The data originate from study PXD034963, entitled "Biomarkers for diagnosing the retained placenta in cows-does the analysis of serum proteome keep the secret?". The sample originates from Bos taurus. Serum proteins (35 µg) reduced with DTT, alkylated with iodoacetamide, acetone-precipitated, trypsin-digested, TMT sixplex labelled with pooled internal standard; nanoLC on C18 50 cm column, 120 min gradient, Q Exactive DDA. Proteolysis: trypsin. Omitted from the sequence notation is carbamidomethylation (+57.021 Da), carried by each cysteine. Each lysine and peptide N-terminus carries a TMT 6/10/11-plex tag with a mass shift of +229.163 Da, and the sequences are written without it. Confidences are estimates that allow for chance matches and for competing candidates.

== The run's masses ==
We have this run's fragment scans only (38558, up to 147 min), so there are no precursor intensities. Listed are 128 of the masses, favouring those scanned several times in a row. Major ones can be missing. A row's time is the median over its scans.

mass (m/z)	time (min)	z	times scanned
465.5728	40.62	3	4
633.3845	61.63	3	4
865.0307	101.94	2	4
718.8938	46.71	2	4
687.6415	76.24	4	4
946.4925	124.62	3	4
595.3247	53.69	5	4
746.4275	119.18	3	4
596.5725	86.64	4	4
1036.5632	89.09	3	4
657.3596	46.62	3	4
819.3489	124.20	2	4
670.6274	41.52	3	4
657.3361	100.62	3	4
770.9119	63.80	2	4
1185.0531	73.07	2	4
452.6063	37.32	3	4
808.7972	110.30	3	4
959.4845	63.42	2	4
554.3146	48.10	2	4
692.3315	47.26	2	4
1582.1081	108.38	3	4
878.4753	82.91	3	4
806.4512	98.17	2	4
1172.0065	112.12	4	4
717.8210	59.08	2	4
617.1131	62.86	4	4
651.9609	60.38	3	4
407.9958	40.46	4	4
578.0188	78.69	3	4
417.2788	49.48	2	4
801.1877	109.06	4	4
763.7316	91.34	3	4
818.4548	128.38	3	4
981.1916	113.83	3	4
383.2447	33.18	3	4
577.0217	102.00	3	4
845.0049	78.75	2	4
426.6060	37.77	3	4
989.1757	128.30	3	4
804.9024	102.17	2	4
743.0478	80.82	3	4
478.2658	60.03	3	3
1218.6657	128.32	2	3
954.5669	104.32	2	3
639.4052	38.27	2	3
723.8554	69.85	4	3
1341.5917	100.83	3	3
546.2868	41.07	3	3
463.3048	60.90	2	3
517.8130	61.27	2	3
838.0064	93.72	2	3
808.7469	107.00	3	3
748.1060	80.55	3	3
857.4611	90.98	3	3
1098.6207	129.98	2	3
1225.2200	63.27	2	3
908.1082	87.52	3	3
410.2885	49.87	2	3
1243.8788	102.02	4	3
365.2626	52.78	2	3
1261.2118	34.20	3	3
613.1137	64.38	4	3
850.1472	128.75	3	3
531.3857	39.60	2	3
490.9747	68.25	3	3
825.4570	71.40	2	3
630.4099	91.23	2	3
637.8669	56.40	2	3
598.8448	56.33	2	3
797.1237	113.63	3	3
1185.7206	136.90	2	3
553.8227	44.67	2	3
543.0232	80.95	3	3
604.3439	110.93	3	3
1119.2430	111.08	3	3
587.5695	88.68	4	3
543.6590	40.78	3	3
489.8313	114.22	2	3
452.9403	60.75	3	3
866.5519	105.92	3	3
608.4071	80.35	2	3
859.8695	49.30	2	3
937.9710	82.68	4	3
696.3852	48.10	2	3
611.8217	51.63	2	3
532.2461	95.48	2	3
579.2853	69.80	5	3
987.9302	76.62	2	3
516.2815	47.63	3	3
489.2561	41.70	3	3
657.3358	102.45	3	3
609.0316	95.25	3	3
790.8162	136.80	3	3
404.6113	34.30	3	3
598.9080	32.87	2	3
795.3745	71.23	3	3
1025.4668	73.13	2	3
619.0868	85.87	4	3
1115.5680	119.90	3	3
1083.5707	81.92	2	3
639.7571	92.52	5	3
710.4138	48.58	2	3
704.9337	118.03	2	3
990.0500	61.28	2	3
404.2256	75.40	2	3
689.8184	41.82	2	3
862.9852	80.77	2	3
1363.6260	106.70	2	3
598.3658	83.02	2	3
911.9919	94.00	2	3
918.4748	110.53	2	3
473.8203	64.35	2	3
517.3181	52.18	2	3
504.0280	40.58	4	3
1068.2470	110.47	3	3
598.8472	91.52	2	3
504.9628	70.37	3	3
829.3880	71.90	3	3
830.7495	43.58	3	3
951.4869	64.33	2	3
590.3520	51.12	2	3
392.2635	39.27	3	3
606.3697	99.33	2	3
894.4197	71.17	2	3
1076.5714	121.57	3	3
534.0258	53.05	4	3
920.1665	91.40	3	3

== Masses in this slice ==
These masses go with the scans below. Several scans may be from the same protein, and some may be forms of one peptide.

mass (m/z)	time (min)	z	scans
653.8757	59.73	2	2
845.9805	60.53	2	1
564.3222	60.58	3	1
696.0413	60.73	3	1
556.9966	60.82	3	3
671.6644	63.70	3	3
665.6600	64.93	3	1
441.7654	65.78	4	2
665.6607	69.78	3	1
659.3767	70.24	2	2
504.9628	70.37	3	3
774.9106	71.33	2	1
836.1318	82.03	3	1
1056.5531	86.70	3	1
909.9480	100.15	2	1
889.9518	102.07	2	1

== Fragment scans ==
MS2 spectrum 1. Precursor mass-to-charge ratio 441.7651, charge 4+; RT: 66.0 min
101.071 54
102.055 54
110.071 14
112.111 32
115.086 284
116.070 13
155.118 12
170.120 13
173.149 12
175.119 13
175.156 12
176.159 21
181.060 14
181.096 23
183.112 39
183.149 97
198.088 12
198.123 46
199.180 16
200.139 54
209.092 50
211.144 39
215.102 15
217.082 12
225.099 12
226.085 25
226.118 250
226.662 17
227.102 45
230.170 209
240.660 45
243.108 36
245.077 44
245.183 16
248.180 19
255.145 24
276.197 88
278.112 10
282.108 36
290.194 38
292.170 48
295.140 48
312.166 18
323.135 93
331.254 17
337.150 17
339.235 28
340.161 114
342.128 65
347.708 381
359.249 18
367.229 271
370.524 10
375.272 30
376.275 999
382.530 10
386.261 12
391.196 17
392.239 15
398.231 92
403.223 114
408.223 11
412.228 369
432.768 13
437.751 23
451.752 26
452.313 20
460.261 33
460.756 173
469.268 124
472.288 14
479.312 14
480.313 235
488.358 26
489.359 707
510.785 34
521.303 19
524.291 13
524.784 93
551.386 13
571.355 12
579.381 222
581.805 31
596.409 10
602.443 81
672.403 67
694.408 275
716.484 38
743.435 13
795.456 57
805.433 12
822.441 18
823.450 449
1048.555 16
Candidate sequences:
- HLVDEPQNLIK 0.99
Protein: Albumin (ALB, P02769)
Peaks accounted for: 376.275 [y1], 489.359 [y2], 245.183 [y2 2+], 602.443 [y3], 716.484 [y4], 367.229 [b1], 480.313 [b2], 240.660 [b2 2+], 579.381 [b3], 290.194 [b3 2+], 694.408 [b4], 347.708 [b4 2+], 823.450 [b5], 412.228 [b5 2+], 460.756 [b6 2+], 1048.555 [b7], 524.784 [b7 2+], 581.805 [b8 2+], 359.249 [y1-NH3], 805.433 [b5-H2O], 403.223 [b5-H2O 2+], 451.752 [b6-H2O 2+], 339.235 [a1], 452.313 [a2], 551.386 [a3], 795.456 [a5], 198.123 [internal PQ-CO], 209.092 [internal EP-H2O], 215.102 [internal VD], 217.082 [internal DE-CO], 226.118 [internal PQ], 227.102 [internal EP], 243.108 [internal QN], 245.077 [internal DE], 340.161 [internal PQN], 342.128 [internal DEP], 101.071 [imm(Q)], 102.055 [imm(E)], 110.071 [imm(H)], 230.170 [tag ion]

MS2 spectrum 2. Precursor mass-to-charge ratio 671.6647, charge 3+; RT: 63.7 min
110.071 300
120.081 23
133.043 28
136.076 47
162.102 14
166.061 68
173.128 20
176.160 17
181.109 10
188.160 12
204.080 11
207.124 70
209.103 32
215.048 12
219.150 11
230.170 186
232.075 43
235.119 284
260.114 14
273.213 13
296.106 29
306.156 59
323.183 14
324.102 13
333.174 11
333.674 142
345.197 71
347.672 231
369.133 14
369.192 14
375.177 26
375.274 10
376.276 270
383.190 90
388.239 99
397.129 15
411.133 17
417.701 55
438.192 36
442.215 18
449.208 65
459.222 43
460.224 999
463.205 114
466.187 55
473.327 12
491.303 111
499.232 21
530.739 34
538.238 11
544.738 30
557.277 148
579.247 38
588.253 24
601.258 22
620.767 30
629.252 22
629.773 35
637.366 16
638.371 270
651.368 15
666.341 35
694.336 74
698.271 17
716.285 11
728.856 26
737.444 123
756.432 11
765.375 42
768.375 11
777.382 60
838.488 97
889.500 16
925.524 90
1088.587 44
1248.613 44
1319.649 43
Candidate sequences:
- DDPHACYSTVFDK 0.99
Protein: Albumin (ALB, P02769)
Peaks accounted for: 376.276 [y1], 491.303 [y2], 638.371 [y3], 737.444 [y4], 838.488 [y5], 925.524 [y6], 1088.587 [y7], 1248.613 [y8], 1319.649 [y9], 728.856 [y10 2+], 777.382 [y11 2+], 345.197 [b1], 460.224 [b2], 557.277 [b3], 694.336 [b4], 347.672 [b4 2+], 765.375 [b5], 383.190 [b5 2+], 463.205 [b6 2+], 544.738 [b7 2+], 588.253 [b8 2+], 768.375 [y11-H2O 2+], 442.215 [b2-H2O], 579.247 [b8-H2O 2+], 629.773 [b9-H2O 2+], 666.341 [a4], 181.109 [internal HA-CO], 204.080 [internal AC-CO], 207.124 [internal PH-CO], 209.103 [internal HA], 232.075 [internal AC], 235.119 [internal PH], 296.106 [internal CY-CO], 306.156 [internal PHA], 324.102 [internal CY], 369.133 [internal HAC], 411.133 [internal CYS], 466.187 [internal PHAC], 629.252 [internal PHACY], 716.285 [internal PHACYS], 110.071 [imm(H)], 120.081 [imm(F)], 133.043 [imm(C(cam))], 136.076 [imm(Y)], 230.170 [tag ion]

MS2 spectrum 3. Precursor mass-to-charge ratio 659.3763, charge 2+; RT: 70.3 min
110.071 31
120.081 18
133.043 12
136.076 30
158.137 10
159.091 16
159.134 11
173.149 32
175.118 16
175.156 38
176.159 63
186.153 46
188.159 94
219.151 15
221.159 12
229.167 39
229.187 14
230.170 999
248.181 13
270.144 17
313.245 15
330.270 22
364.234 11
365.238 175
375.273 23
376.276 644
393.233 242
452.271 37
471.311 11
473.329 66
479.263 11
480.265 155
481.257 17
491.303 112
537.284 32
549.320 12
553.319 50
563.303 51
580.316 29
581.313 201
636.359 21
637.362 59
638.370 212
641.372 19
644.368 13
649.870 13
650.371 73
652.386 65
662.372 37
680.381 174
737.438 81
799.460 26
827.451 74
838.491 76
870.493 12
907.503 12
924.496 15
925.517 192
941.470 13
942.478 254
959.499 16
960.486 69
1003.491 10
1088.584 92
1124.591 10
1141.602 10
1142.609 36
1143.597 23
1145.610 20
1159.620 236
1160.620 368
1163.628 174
Compared with scan 2, the neutral mass is about 695.23 Da lighter. Recurring here: scan 2's y1, y2, y3, y4, y5 and y6.
Candidate sequences:
- YSTVFDK 0.99
Protein: Albumin (ALB, P02769)
Peaks accounted for: 376.276 [y1], 491.303 [y2], 638.370 [y3], 737.438 [y4], 838.491 [y5], 925.517 [y6], 393.233 [b1], 480.265 [b2], 581.313 [b3], 680.381 [b4], 827.451 [b5], 942.478 [b6], 907.503 [y6-H2O], 563.303 [b3-H2O], 662.372 [b4-H2O], 365.238 [a1], 452.271 [a2], 553.319 [a3], 652.386 [a4], 799.460 [a5], 650.371 [prec-H2O 2+], 120.081 [imm(F)], 136.076 [imm(Y)], 230.170 [tag ion]

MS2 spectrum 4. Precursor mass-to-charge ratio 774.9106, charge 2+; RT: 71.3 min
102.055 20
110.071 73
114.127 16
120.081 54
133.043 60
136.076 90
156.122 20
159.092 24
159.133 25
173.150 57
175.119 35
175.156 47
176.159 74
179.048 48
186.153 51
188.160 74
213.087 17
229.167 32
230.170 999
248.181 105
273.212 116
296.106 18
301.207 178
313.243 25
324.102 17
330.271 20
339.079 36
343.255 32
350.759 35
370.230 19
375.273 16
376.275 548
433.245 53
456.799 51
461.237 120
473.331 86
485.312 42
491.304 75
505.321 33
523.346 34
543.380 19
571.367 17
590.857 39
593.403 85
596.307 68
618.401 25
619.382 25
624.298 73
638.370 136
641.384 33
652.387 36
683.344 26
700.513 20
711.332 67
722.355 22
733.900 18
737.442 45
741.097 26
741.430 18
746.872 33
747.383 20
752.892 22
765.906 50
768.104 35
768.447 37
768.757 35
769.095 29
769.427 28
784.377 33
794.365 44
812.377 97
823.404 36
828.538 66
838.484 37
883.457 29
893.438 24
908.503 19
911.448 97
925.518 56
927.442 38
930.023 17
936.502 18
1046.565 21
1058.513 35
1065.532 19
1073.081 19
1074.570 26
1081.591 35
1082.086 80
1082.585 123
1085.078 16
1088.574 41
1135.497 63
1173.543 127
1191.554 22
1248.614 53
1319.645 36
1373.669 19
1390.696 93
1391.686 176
Compared with scan 3, this peptide measures about 231.07 Da heavier. The peaks in common include that scan's y1, y2, y3, y4, y5 and y6. Moved by the same mass: scan 3's b1 to 624.298 (b3 here), b2 to 711.332 (b4 here), b3 to 812.377 (b5 here), b4 to 911.448 (b6 here), b5 to 1058.513 (b7 here).
Candidate sequences:
- ACYSTVFDK 0.99
Protein: Albumin (ALB, P02769)
Peaks accounted for: 376.275 [y1], 491.304 [y2], 638.370 [y3], 737.442 [y4], 838.484 [y5], 925.518 [y6], 1088.574 [y7], 1248.614 [y8], 301.207 [b1], 461.237 [b2], 624.298 [b3], 711.332 [b4], 812.377 [b5], 911.448 [b6], 1058.513 [b7], 1173.543 [b8], 908.503 [y6-NH3], 794.365 [b5-H2O], 893.438 [b6-H2O], 273.212 [a1], 433.245 [a2], 596.307 [a3], 883.457 [a6], 765.906 [prec-H2O 2+], 120.081 [imm(F)], 133.043 [imm(C(cam))], 136.076 [imm(Y)], 230.170 [tag ion]

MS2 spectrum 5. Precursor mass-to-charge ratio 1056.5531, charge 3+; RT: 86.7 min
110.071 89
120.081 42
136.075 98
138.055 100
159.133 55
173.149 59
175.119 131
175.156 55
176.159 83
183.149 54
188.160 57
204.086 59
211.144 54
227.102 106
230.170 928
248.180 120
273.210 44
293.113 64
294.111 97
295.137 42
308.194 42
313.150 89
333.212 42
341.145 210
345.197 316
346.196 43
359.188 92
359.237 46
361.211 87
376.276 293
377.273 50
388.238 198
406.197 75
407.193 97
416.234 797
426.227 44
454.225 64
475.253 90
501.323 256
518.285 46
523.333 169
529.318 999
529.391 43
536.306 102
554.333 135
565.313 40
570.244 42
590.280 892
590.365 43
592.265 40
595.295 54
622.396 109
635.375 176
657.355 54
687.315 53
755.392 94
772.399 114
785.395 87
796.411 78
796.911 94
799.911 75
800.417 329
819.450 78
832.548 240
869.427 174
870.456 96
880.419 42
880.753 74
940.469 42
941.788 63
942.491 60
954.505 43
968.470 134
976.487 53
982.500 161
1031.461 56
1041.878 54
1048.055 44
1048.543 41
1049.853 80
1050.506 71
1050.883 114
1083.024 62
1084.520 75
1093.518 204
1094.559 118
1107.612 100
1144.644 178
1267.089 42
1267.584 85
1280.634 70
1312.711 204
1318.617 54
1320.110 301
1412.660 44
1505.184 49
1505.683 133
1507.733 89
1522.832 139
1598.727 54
Candidate sequences:
- DAIPENLPPLTADFAEDKDVCK + a sodium ion in place of a proton (+21.982 Da) (site open) 0.40
Protein: Albumin (ALB, P02769), if the peptide is right
Peaks accounted for: 376.276 [y1], 536.306 [y2], 635.375 [y3], 796.411 [y9 2+], 345.197 [b1], 416.234 [b2], 529.318 [b3], 388.238 [a2], 501.323 [a3], 1050.883 [prec-NH3 3+], 341.145 [internal PEN], 120.081 [imm(F)], 230.170 [tag ion], 796.911 [y9 2+ 13C]

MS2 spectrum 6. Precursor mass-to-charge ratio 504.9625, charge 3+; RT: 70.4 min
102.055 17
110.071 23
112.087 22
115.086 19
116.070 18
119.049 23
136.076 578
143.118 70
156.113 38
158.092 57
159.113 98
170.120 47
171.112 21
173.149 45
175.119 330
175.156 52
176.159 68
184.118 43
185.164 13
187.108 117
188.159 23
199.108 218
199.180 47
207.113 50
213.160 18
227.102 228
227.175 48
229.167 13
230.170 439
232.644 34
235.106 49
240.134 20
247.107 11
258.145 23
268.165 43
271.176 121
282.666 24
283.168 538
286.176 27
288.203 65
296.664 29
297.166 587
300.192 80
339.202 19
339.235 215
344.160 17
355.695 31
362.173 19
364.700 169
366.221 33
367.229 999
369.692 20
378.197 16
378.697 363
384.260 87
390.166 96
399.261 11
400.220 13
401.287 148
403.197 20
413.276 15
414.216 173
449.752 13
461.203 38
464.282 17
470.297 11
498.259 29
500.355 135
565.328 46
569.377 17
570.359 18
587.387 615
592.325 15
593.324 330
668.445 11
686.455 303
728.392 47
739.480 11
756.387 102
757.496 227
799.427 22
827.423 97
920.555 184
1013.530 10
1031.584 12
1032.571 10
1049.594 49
Candidate sequences:
- HPEYAVSVLLR 0.99
Protein: Albumin (ALB, P02769)
Peaks accounted for: 175.119 [y1], 288.203 [y2], 401.287 [y3], 500.355 [y4], 587.387 [y5], 686.455 [y6], 757.496 [y7], 920.555 [y8], 1049.594 [y9], 367.229 [b1], 184.118 [b1 2+], 464.282 [b2], 232.644 [b2 2+], 593.324 [b3], 297.166 [b3 2+], 756.387 [b4], 378.697 [b4 2+], 827.423 [b5], 414.216 [b5 2+], 1013.530 [b7], 158.092 [y1-NH3], 271.176 [y2-NH3], 384.260 [y3-NH3], 569.377 [y5-H2O], 570.359 [y5-NH3], 668.445 [y6-H2O], 739.480 [y7-H2O], 1031.584 [y9-H2O], 1032.571 [y9-NH3], 369.692 [b4-H2O 2+], 498.259 [b7-H2O 2+], 339.235 [a1], 565.328 [a3], 728.392 [a4], 799.427 [a5], 143.118 [internal AV-CO], 159.113 [internal VS-CO], 171.112 [internal AV], 185.164 [internal VL-CO], 187.108 [internal VS], 199.108 [internal PE-CO], 199.180 [internal LL-CO], 207.113 [internal YA-CO], 213.160 [internal VL], 227.102 [internal PE], 227.175 [internal LL], 235.106 [internal YA], 240.134 [internal AVS-H2O], 258.145 [internal AVS], 268.165 [internal VSV-H2O], 286.176 [internal VSV], 300.192 [internal SVL], 390.166 [internal PEY], 399.261 [internal VSVL], 413.276 [internal SVLL], 461.203 [internal PEYA], 102.055 [imm(E)], 110.071 [imm(H)], 112.087 [imm(R-NH3)], 136.076 [imm(Y)], 230.170 [tag ion]

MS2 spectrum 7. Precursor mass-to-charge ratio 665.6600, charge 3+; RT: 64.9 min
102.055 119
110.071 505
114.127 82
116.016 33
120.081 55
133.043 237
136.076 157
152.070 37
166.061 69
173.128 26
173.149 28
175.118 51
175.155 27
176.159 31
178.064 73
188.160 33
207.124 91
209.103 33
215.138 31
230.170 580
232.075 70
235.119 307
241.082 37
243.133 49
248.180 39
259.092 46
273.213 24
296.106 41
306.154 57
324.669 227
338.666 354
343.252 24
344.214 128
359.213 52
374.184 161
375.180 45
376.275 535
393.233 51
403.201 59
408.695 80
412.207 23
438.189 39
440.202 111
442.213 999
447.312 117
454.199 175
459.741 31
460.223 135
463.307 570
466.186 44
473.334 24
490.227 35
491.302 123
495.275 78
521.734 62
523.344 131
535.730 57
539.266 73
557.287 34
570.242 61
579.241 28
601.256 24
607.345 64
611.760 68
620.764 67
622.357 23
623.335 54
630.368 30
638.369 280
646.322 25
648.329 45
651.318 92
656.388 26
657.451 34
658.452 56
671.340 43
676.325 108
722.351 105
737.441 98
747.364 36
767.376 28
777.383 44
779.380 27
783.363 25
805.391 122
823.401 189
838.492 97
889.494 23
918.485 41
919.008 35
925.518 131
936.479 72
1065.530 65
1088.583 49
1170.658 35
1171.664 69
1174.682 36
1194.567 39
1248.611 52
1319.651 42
Candidate sequences:
- D[-18.0106]DPHACYSTVFDK 0.45
- DD[-18.0106]PHACYSTVFDK 0.45
Protein: Albumin (ALB, P02769)
Peaks accounted for (top candidate): 376.275 [y1], 491.302 [y2], 638.369 [y3], 737.441 [y4], 838.492 [y5], 925.518 [y6], 1088.583 [y7], 1248.611 [y8], 1319.651 [y9], 777.383 [y11 2+], 442.213 [b2], 539.266 [b3], 676.325 [b4], 338.666 [b4 2+], 747.364 [b5], 374.184 [b5 2+], 454.199 [b6 2+], 535.730 [b7 2+], 579.241 [b8 2+], 651.318 [y9-H2O 2+], 570.242 [b8-H2O 2+], 620.764 [b9-H2O 2+], 648.329 [a4], 207.124 [internal PH-CO], 209.103 [internal HA], 232.075 [internal AC], 235.119 [internal PH], 306.154 [internal PHA], 466.186 [internal PHAC], 110.071 [imm(H)], 120.081 [imm(F)], 133.043 [imm(C(cam))], 136.076 [imm(Y)], 230.170 [tag ion]

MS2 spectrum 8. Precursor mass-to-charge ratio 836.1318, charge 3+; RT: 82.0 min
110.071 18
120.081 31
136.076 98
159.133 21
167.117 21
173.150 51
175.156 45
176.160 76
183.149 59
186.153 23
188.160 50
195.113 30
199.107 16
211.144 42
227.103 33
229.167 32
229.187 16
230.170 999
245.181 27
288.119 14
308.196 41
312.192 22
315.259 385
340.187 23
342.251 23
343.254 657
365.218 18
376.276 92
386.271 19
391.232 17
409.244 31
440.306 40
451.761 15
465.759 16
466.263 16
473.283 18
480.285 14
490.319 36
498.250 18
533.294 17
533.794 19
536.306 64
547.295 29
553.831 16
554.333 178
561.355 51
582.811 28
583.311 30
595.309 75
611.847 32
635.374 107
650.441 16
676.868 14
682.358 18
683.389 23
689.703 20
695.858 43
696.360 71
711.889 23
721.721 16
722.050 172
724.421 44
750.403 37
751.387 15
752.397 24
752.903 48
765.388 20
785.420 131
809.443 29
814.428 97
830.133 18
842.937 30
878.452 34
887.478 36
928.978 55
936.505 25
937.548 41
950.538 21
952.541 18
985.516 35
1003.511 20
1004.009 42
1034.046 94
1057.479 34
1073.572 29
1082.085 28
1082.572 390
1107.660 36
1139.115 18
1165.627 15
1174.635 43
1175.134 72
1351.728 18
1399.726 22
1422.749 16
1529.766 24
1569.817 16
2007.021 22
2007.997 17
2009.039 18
Candidate sequences:
- LPPLTADFAEDKDVCK 0.99
Protein: Albumin (ALB, P02769)
Peaks accounted for: 376.276 [y1], 536.306 [y2], 635.374 [y3], 750.403 [y4], 1107.660 [y5], 554.333 [y5 2+], 611.847 [y6 2+], 1351.728 [y7], 711.889 [y8 2+], 1569.817 [y9], 785.420 [y9 2+], 842.937 [y10 2+], 878.452 [y11 2+], 928.978 [y12 2+], 985.516 [y13 2+], 1034.046 [y14 2+], 689.703 [y14 3+], 1082.572 [y15 2+], 722.050 [y15 3+], 343.254 [b1], 440.306 [b2], 650.441 [b4], 937.548 [b7], 1399.726 [b11], 936.505 [b13 2+], 1073.572 [y15-H2O 2+], 315.259 [a1], 830.133 [prec-H2O 3+], 167.117 [internal PP-CO], 183.149 [internal PL-CO], 195.113 [internal PP], 211.144 [internal PL], 288.119 [internal TAD], 308.196 [internal PPL], 312.192 [internal PLT], 409.244 [internal PPLT], 480.285 [internal PPLTA], 595.309 [internal PPLTAD], 120.081 [imm(F)], 230.170 [tag ion]

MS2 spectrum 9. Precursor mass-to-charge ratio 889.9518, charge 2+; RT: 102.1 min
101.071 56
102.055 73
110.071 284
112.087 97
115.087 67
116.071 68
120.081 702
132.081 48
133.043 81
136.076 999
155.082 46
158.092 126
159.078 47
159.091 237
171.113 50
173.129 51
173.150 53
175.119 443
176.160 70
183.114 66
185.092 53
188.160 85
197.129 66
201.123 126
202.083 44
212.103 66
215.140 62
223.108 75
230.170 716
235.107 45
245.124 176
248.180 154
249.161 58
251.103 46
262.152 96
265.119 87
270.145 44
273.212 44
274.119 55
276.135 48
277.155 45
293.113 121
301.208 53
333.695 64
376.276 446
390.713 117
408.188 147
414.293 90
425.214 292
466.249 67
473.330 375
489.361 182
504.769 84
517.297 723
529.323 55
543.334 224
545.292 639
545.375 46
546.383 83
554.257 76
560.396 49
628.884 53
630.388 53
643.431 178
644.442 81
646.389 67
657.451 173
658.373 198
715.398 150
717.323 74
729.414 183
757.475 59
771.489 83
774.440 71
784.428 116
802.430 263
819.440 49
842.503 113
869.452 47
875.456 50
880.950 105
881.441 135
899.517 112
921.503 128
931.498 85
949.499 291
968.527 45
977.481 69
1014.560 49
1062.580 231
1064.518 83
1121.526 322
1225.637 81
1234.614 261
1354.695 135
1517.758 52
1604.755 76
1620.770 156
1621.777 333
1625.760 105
Candidate sequences:
- D[-18.0106]AFLGSFLYEYSR 0.85
Protein: Albumin (ALB, P02769)
Peaks accounted for: 175.119 [y1], 262.152 [y2], 425.214 [y3], 554.257 [y4], 717.323 [y5], 977.481 [y7], 1064.518 [y8], 1121.526 [y9], 1234.614 [y10], 545.292 [b3], 658.373 [b4], 715.398 [b5], 802.430 [b6], 949.499 [b7], 1062.580 [b8], 1225.637 [b9], 1354.695 [b10], 1517.758 [b11], 158.092 [y1-NH3], 245.124 [y2-NH3], 408.188 [y3-NH3], 784.428 [b6-H2O], 931.498 [b7-H2O], 517.297 [a3], 774.440 [a6], 921.503 [a7], 880.950 [prec-H2O 2+], 881.441 [prec-NH3 2+], 171.113 [internal LG], 223.108 [internal YS-CO], 235.107 [internal SF], 249.161 [internal LY-CO], 251.103 [internal YS], 265.119 [internal YE-CO], 277.155 [internal LY], 293.113 [internal YE], 102.055 [imm(E)], 112.087 [imm(R-NH3)], 120.081 [imm(F)], 136.076 [imm(Y)], 230.170 [tag ion]

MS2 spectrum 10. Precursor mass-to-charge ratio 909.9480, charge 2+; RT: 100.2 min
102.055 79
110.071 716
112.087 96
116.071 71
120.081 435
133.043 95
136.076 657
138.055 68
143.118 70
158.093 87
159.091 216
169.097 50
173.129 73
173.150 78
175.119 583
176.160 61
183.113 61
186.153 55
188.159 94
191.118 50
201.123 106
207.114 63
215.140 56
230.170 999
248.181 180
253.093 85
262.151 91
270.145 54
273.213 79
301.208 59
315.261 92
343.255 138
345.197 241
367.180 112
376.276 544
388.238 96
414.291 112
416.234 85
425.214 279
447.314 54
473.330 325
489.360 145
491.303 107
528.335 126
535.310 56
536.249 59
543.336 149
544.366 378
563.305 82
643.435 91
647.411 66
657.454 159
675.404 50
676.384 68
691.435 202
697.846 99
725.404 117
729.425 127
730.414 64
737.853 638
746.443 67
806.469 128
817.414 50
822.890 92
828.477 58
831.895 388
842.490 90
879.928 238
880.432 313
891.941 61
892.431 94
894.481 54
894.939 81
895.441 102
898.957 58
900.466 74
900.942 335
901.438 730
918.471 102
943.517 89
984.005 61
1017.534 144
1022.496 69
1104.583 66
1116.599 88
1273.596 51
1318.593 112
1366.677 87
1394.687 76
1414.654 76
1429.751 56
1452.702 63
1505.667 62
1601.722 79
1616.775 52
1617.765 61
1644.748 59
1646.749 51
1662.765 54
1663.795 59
Against scan 9, this peptide measures about 39.99 Da heavier. Shared peaks include scan 9's y1, y2 and y3. Shifted by that mass: that scan's b10 to 1394.687.
Candidate sequences:
- DAFLGSFLYEYSR plus a sodium ion in place of a proton (+21.982 Da), site not determined 0.90
Protein: Albumin (ALB, P02769)
Peaks accounted for: 175.119 [y1], 262.151 [y2], 425.214 [y3], 737.853 [y12 2+], 345.197 [b1], 416.234 [b2], 563.305 [b3], 676.384 [b4], 1394.687 [b10], 158.093 [y1-NH3], 388.238 [a2], 535.310 [a3], 1366.677 [a10], 900.942 [prec-H2O 2+], 901.438 [prec-NH3 2+], 112.087 [imm(R-NH3)], 120.081 [imm(F)], 136.076 [imm(Y)], 230.170 [tag ion]

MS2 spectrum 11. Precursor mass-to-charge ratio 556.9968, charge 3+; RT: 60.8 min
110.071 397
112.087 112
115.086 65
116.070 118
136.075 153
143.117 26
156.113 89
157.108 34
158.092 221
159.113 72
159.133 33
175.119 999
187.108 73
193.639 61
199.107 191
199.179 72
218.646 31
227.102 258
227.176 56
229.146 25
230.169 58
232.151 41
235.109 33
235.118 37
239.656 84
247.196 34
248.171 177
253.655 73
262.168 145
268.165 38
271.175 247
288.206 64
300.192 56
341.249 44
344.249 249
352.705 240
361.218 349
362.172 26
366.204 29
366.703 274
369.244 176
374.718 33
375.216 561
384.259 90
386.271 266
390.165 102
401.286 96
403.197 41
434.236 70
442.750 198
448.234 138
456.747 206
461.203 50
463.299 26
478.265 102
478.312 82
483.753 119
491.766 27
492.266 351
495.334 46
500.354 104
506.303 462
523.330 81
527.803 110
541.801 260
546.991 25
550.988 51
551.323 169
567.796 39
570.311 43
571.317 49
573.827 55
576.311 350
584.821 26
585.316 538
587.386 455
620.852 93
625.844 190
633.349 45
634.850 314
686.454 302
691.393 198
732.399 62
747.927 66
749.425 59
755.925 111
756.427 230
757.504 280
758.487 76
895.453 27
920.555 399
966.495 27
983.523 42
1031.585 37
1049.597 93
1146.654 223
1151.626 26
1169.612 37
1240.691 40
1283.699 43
Compared with scan 6, this peptide measures about 156.10 Da heavier. Recurring here: that scan's y1, y2, y3, y4, y5, y6, y8 and y9. Moved by the same mass, divided by the ion's charge: that scan's b1 to 523.330 (b2 here), b1 2+ to 262.168 (b2 2+ here), b3 to 749.425 (b4 here), b3 2+ to 375.216 (b4 2+ here), b4 2+ to 456.747 (b5 2+ here).
Candidate sequences:
- RHPEYAVSVLLR 0.99
Protein: Albumin (ALB, P02769)
Peaks accounted for: 175.119 [y1], 288.206 [y2], 401.286 [y3], 500.354 [y4], 587.386 [y5], 686.454 [y6], 920.555 [y8], 1049.597 [y9], 1146.654 [y10], 573.827 [y10 2+], 1283.699 [y11], 386.271 [b1], 193.639 [b1 2+], 523.330 [b2], 262.168 [b2 2+], 749.425 [b4], 375.216 [b4 2+], 456.747 [b5 2+], 983.523 [b6], 492.266 [b6 2+], 541.801 [b7 2+], 585.316 [b8 2+], 634.850 [b9 2+], 691.393 [b10 2+], 747.927 [b11 2+], 157.108 [y1-H2O], 158.092 [y1-NH3], 271.175 [y2-NH3], 384.259 [y3-NH3], 1031.585 [y9-H2O], 633.349 [y11-H2O 2+], 506.303 [b2-NH3], 253.655 [b2-NH3 2+], 732.399 [b4-NH3], 366.703 [b4-NH3 2+], 895.453 [b5-NH3], 448.234 [b5-NH3 2+], 966.495 [b6-NH3], 483.753 [b6-NH3 2+], 576.311 [b8-H2O 2+], 625.844 [b9-H2O 2+], 495.334 [a2], 550.988 [prec-H2O 3+], 551.323 [prec-NH3 3+], 159.113 [internal VS-CO], 187.108 [internal VS], 199.107 [internal PE-CO], 199.179 [internal LL-CO], 227.102 [internal PE], 227.176 [internal LL], 235.109 [internal YA], 235.118 [internal HP], 300.192 [internal SVL], 390.165 [internal PEY], 461.203 [internal PEYA], 110.071 [imm(H)], 112.087 [imm(R-NH3)], 136.075 [imm(Y)], 230.169 [tag ion]

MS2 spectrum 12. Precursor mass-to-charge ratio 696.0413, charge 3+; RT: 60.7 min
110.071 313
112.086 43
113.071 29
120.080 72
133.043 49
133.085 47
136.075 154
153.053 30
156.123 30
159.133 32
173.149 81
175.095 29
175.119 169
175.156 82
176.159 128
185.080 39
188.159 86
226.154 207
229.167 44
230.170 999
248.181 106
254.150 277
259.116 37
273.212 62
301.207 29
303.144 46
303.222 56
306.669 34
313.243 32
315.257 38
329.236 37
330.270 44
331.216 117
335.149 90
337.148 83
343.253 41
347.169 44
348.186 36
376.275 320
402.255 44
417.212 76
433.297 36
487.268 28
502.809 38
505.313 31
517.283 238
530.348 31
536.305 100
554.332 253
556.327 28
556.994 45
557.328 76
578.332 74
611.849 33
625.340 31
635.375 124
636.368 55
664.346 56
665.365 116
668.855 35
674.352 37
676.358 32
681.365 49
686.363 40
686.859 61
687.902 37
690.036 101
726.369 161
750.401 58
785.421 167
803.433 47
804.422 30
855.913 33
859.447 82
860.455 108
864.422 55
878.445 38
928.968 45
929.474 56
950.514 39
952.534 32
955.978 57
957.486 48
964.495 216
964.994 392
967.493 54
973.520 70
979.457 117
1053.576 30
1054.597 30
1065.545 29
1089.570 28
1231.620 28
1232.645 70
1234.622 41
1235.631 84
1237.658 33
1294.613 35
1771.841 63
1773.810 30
Relative to scan 8, this peptide measures about 420.27 Da lighter. Shared peaks include scan 8's y1, y2, y3, y4, y5 2+, y6 2+, y9 2+ and y11 2+. Shifted by that mass, divided by the ion's charge: scan 8's b7 to 517.283 (b3 here), b11 to 979.457 (b7 here), b13 2+ to 726.369 (b9 2+ here).
Candidate sequences:
- TADFAEDKDVCK 0.99
Protein: Albumin (ALB, P02769)
Peaks accounted for: 376.275 [y1], 536.305 [y2], 635.375 [y3], 750.401 [y4], 554.332 [y5 2+], 611.849 [y6 2+], 676.358 [y7 2+], 785.421 [y9 2+], 878.445 [y11 2+], 331.216 [b1], 402.255 [b2], 517.283 [b3], 664.346 [b4], 864.422 [b6], 979.457 [b7], 668.855 [b8 2+], 726.369 [b9 2+], 855.913 [b11 2+], 303.222 [a1], 690.036 [prec-H2O 3+], 120.080 [imm(F)], 133.043 [imm(C(cam))], 230.170 [tag ion]

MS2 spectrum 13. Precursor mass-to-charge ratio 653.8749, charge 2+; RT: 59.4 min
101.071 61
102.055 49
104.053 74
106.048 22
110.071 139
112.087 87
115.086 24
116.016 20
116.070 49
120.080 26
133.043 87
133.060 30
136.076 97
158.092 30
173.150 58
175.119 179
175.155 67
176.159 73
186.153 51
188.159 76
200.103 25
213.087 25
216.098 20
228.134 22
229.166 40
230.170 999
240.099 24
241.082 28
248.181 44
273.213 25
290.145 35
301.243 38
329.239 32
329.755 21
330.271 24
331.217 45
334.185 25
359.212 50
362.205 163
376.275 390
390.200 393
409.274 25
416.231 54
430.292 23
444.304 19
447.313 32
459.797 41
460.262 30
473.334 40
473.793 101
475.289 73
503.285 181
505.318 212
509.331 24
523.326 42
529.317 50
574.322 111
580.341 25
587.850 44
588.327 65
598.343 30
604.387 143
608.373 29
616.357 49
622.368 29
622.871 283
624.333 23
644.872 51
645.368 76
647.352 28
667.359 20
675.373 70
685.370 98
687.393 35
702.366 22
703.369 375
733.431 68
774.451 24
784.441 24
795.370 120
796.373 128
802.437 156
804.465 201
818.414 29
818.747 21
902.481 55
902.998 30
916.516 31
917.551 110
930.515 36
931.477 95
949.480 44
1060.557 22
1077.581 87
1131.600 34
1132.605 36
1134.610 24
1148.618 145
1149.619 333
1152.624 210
Candidate sequences:
- CIAEVEK 0.99
Protein: Albumin (ALB, P02769)
Peaks accounted for: 376.275 [y1], 505.318 [y2], 604.387 [y3], 733.431 [y4], 804.465 [y5], 917.551 [y6], 390.200 [b1], 503.285 [b2], 574.322 [b3], 703.369 [b4], 802.437 [b5], 931.477 [b6], 362.205 [a1], 475.289 [a2], 675.373 [a4], 644.872 [prec-H2O 2+], 645.368 [prec-NH3 2+], 102.055 [imm(E)], 133.043 [imm(C(cam))], 230.170 [tag ion]

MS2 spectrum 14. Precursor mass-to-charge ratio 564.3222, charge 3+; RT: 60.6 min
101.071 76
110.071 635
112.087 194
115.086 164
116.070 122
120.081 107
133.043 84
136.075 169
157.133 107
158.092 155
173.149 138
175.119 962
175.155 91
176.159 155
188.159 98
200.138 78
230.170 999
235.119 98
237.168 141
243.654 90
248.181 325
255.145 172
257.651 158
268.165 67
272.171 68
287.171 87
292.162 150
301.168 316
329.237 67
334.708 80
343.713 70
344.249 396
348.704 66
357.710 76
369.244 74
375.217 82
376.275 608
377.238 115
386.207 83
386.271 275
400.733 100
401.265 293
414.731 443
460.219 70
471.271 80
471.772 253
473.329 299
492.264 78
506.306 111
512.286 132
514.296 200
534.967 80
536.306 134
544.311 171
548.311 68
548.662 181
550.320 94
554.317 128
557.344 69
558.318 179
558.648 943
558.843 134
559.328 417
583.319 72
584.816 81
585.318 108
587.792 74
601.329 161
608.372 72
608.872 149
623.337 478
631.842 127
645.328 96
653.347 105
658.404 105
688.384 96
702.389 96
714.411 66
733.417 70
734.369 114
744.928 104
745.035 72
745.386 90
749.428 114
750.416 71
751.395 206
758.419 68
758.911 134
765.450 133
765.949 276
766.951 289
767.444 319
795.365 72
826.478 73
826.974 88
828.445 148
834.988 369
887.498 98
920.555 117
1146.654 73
Candidate sequences: not identified

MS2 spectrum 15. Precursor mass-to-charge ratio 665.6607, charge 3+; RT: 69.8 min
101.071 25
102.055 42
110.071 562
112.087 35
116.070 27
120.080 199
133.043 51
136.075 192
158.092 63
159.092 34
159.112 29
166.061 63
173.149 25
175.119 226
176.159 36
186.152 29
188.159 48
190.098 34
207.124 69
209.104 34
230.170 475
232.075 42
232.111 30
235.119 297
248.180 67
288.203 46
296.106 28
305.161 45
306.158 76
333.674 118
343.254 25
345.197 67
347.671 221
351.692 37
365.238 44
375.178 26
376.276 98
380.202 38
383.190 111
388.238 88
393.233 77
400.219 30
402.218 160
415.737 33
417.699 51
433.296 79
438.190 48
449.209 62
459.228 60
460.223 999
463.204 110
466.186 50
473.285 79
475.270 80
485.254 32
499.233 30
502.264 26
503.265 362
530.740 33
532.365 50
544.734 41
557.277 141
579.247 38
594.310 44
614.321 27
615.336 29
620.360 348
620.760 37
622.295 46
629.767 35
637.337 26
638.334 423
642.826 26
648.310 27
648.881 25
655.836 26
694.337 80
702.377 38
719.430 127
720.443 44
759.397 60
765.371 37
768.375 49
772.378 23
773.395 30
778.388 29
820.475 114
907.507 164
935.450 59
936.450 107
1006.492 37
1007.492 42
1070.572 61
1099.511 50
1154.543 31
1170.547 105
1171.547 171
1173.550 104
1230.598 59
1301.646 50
Relative to scan 2, this peptide measures about 18.01 Da lighter. Shared peaks include that scan's b3, b4, b4 2+, b5, b5 2+, b6 2+, b7 2+ and y1. Shifted by that mass: scan 2's y3 to 620.360, y4 to 719.430, y5 to 820.475, y6 to 907.507, y7 to 1070.572.
Candidate sequences:
- DDPHACYSTVFD[-18.0106]K 0.90
Protein: Albumin (ALB, P02769)
Peaks accounted for: 376.276 [y1], 620.360 [y3], 719.430 [y4], 820.475 [y5], 907.507 [y6], 1070.572 [y7], 1230.598 [y8], 1301.646 [y9], 768.375 [y11 2+], 345.197 [b1], 460.223 [b2], 557.277 [b3], 694.337 [b4], 347.671 [b4 2+], 765.371 [b5], 383.190 [b5 2+], 463.204 [b6 2+], 544.734 [b7 2+], 579.247 [b8-H2O 2+], 629.767 [b9-H2O 2+], 207.124 [internal PH-CO], 209.104 [internal HA], 232.075 [internal AC], 235.119 [internal PH], 306.158 [internal PHA], 466.186 [internal PHAC], 110.071 [imm(H)], 120.080 [imm(F)], 133.043 [imm(C(cam))], 136.075 [imm(Y)], 230.170 [tag ion]

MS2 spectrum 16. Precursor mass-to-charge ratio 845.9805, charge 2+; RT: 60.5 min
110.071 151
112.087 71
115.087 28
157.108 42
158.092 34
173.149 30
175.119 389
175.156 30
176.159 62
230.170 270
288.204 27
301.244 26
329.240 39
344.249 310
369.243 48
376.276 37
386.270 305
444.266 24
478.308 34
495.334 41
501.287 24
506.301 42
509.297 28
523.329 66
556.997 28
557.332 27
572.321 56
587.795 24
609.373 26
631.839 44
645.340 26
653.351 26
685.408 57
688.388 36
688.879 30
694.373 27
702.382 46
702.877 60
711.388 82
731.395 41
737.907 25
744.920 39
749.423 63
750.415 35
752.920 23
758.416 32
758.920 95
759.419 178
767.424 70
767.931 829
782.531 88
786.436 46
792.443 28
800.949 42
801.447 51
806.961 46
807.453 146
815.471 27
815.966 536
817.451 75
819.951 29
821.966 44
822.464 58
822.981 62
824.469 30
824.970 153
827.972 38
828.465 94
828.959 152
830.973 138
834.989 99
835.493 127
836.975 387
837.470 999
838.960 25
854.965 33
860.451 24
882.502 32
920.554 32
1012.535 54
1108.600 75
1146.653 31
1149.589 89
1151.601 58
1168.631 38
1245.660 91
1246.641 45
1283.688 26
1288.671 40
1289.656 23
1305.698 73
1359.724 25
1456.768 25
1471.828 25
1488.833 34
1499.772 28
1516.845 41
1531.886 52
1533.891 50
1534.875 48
Candidate sequences:
- RHPEYAVSVLLR with a sodium ion in place of a proton (+21.982 Da) (unlocalised) 0.35
Protein: Albumin (ALB, P02769), if the peptide is right
Peaks accounted for: 175.119 [y1], 288.204 [y2], 920.554 [y8], 1168.631 [y10], 1305.698 [y11], 653.351 [y11 2+], 386.270 [b1], 523.329 [b2], 702.382 [b10 2+], 1516.845 [b11], 758.920 [b11 2+], 157.108 [y1-H2O], 158.092 [y1-NH3], 1151.601 [y10-NH3], 1288.671 [y11-NH3], 506.301 [b2-NH3], 587.795 [b8-NH3 2+], 750.415 [b11-NH3 2+], 495.334 [a2], 836.975 [prec-H2O 2+], 837.470 [prec-NH3 2+], 110.071 [imm(H)], 112.087 [imm(R-NH3)], 230.170 [tag ion]

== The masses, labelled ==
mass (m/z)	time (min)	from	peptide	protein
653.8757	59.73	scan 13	CIAEVEK	ALB
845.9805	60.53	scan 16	RHPEYAVSVLLR plus a sodium ion in place of a proton (+21.982 Da), site not determined (only a guess)	ALB, if the peptide is right
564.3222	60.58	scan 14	unknown	-
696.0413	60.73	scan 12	TADFAEDKDVCK	ALB
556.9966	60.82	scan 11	RHPEYAVSVLLR	ALB
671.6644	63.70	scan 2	DDPHACYSTVFDK	ALB
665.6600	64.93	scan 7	D[-18.0106]DPHACYSTVFDK (site uncertain)	ALB
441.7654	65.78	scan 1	HLVDEPQNLIK	ALB
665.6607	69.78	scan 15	DDPHACYSTVFD[-18.0106]K	ALB
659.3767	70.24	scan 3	YSTVFDK	ALB
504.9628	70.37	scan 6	HPEYAVSVLLR	ALB
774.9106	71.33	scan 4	ACYSTVFDK	ALB
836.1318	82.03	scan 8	LPPLTADFAEDKDVCK	ALB
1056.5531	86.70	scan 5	DAIPENLPPLTADFAEDKDVCK with a sodium ion in place of a proton (+21.982 Da) (unlocalised) (only a guess)	ALB, if the peptide is right
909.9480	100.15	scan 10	DAFLGSFLYEYSR, carrying a sodium ion in place of a proton (+21.982 Da) at an undetermined site	ALB
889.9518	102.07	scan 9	D[-18.0106]AFLGSFLYEYSR	ALB

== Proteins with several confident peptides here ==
- Scans 1, 2, 3, 4, 6, 7, 8, 9, 10, 11, 12, 13 and 15: 10 peptides of Albumin (ALB, P02769). These scans cover residues 312-318, 325-340, 347-371, 387-399 and 402-412 of its 607 residues. Scans 5 and 16 may belong here too.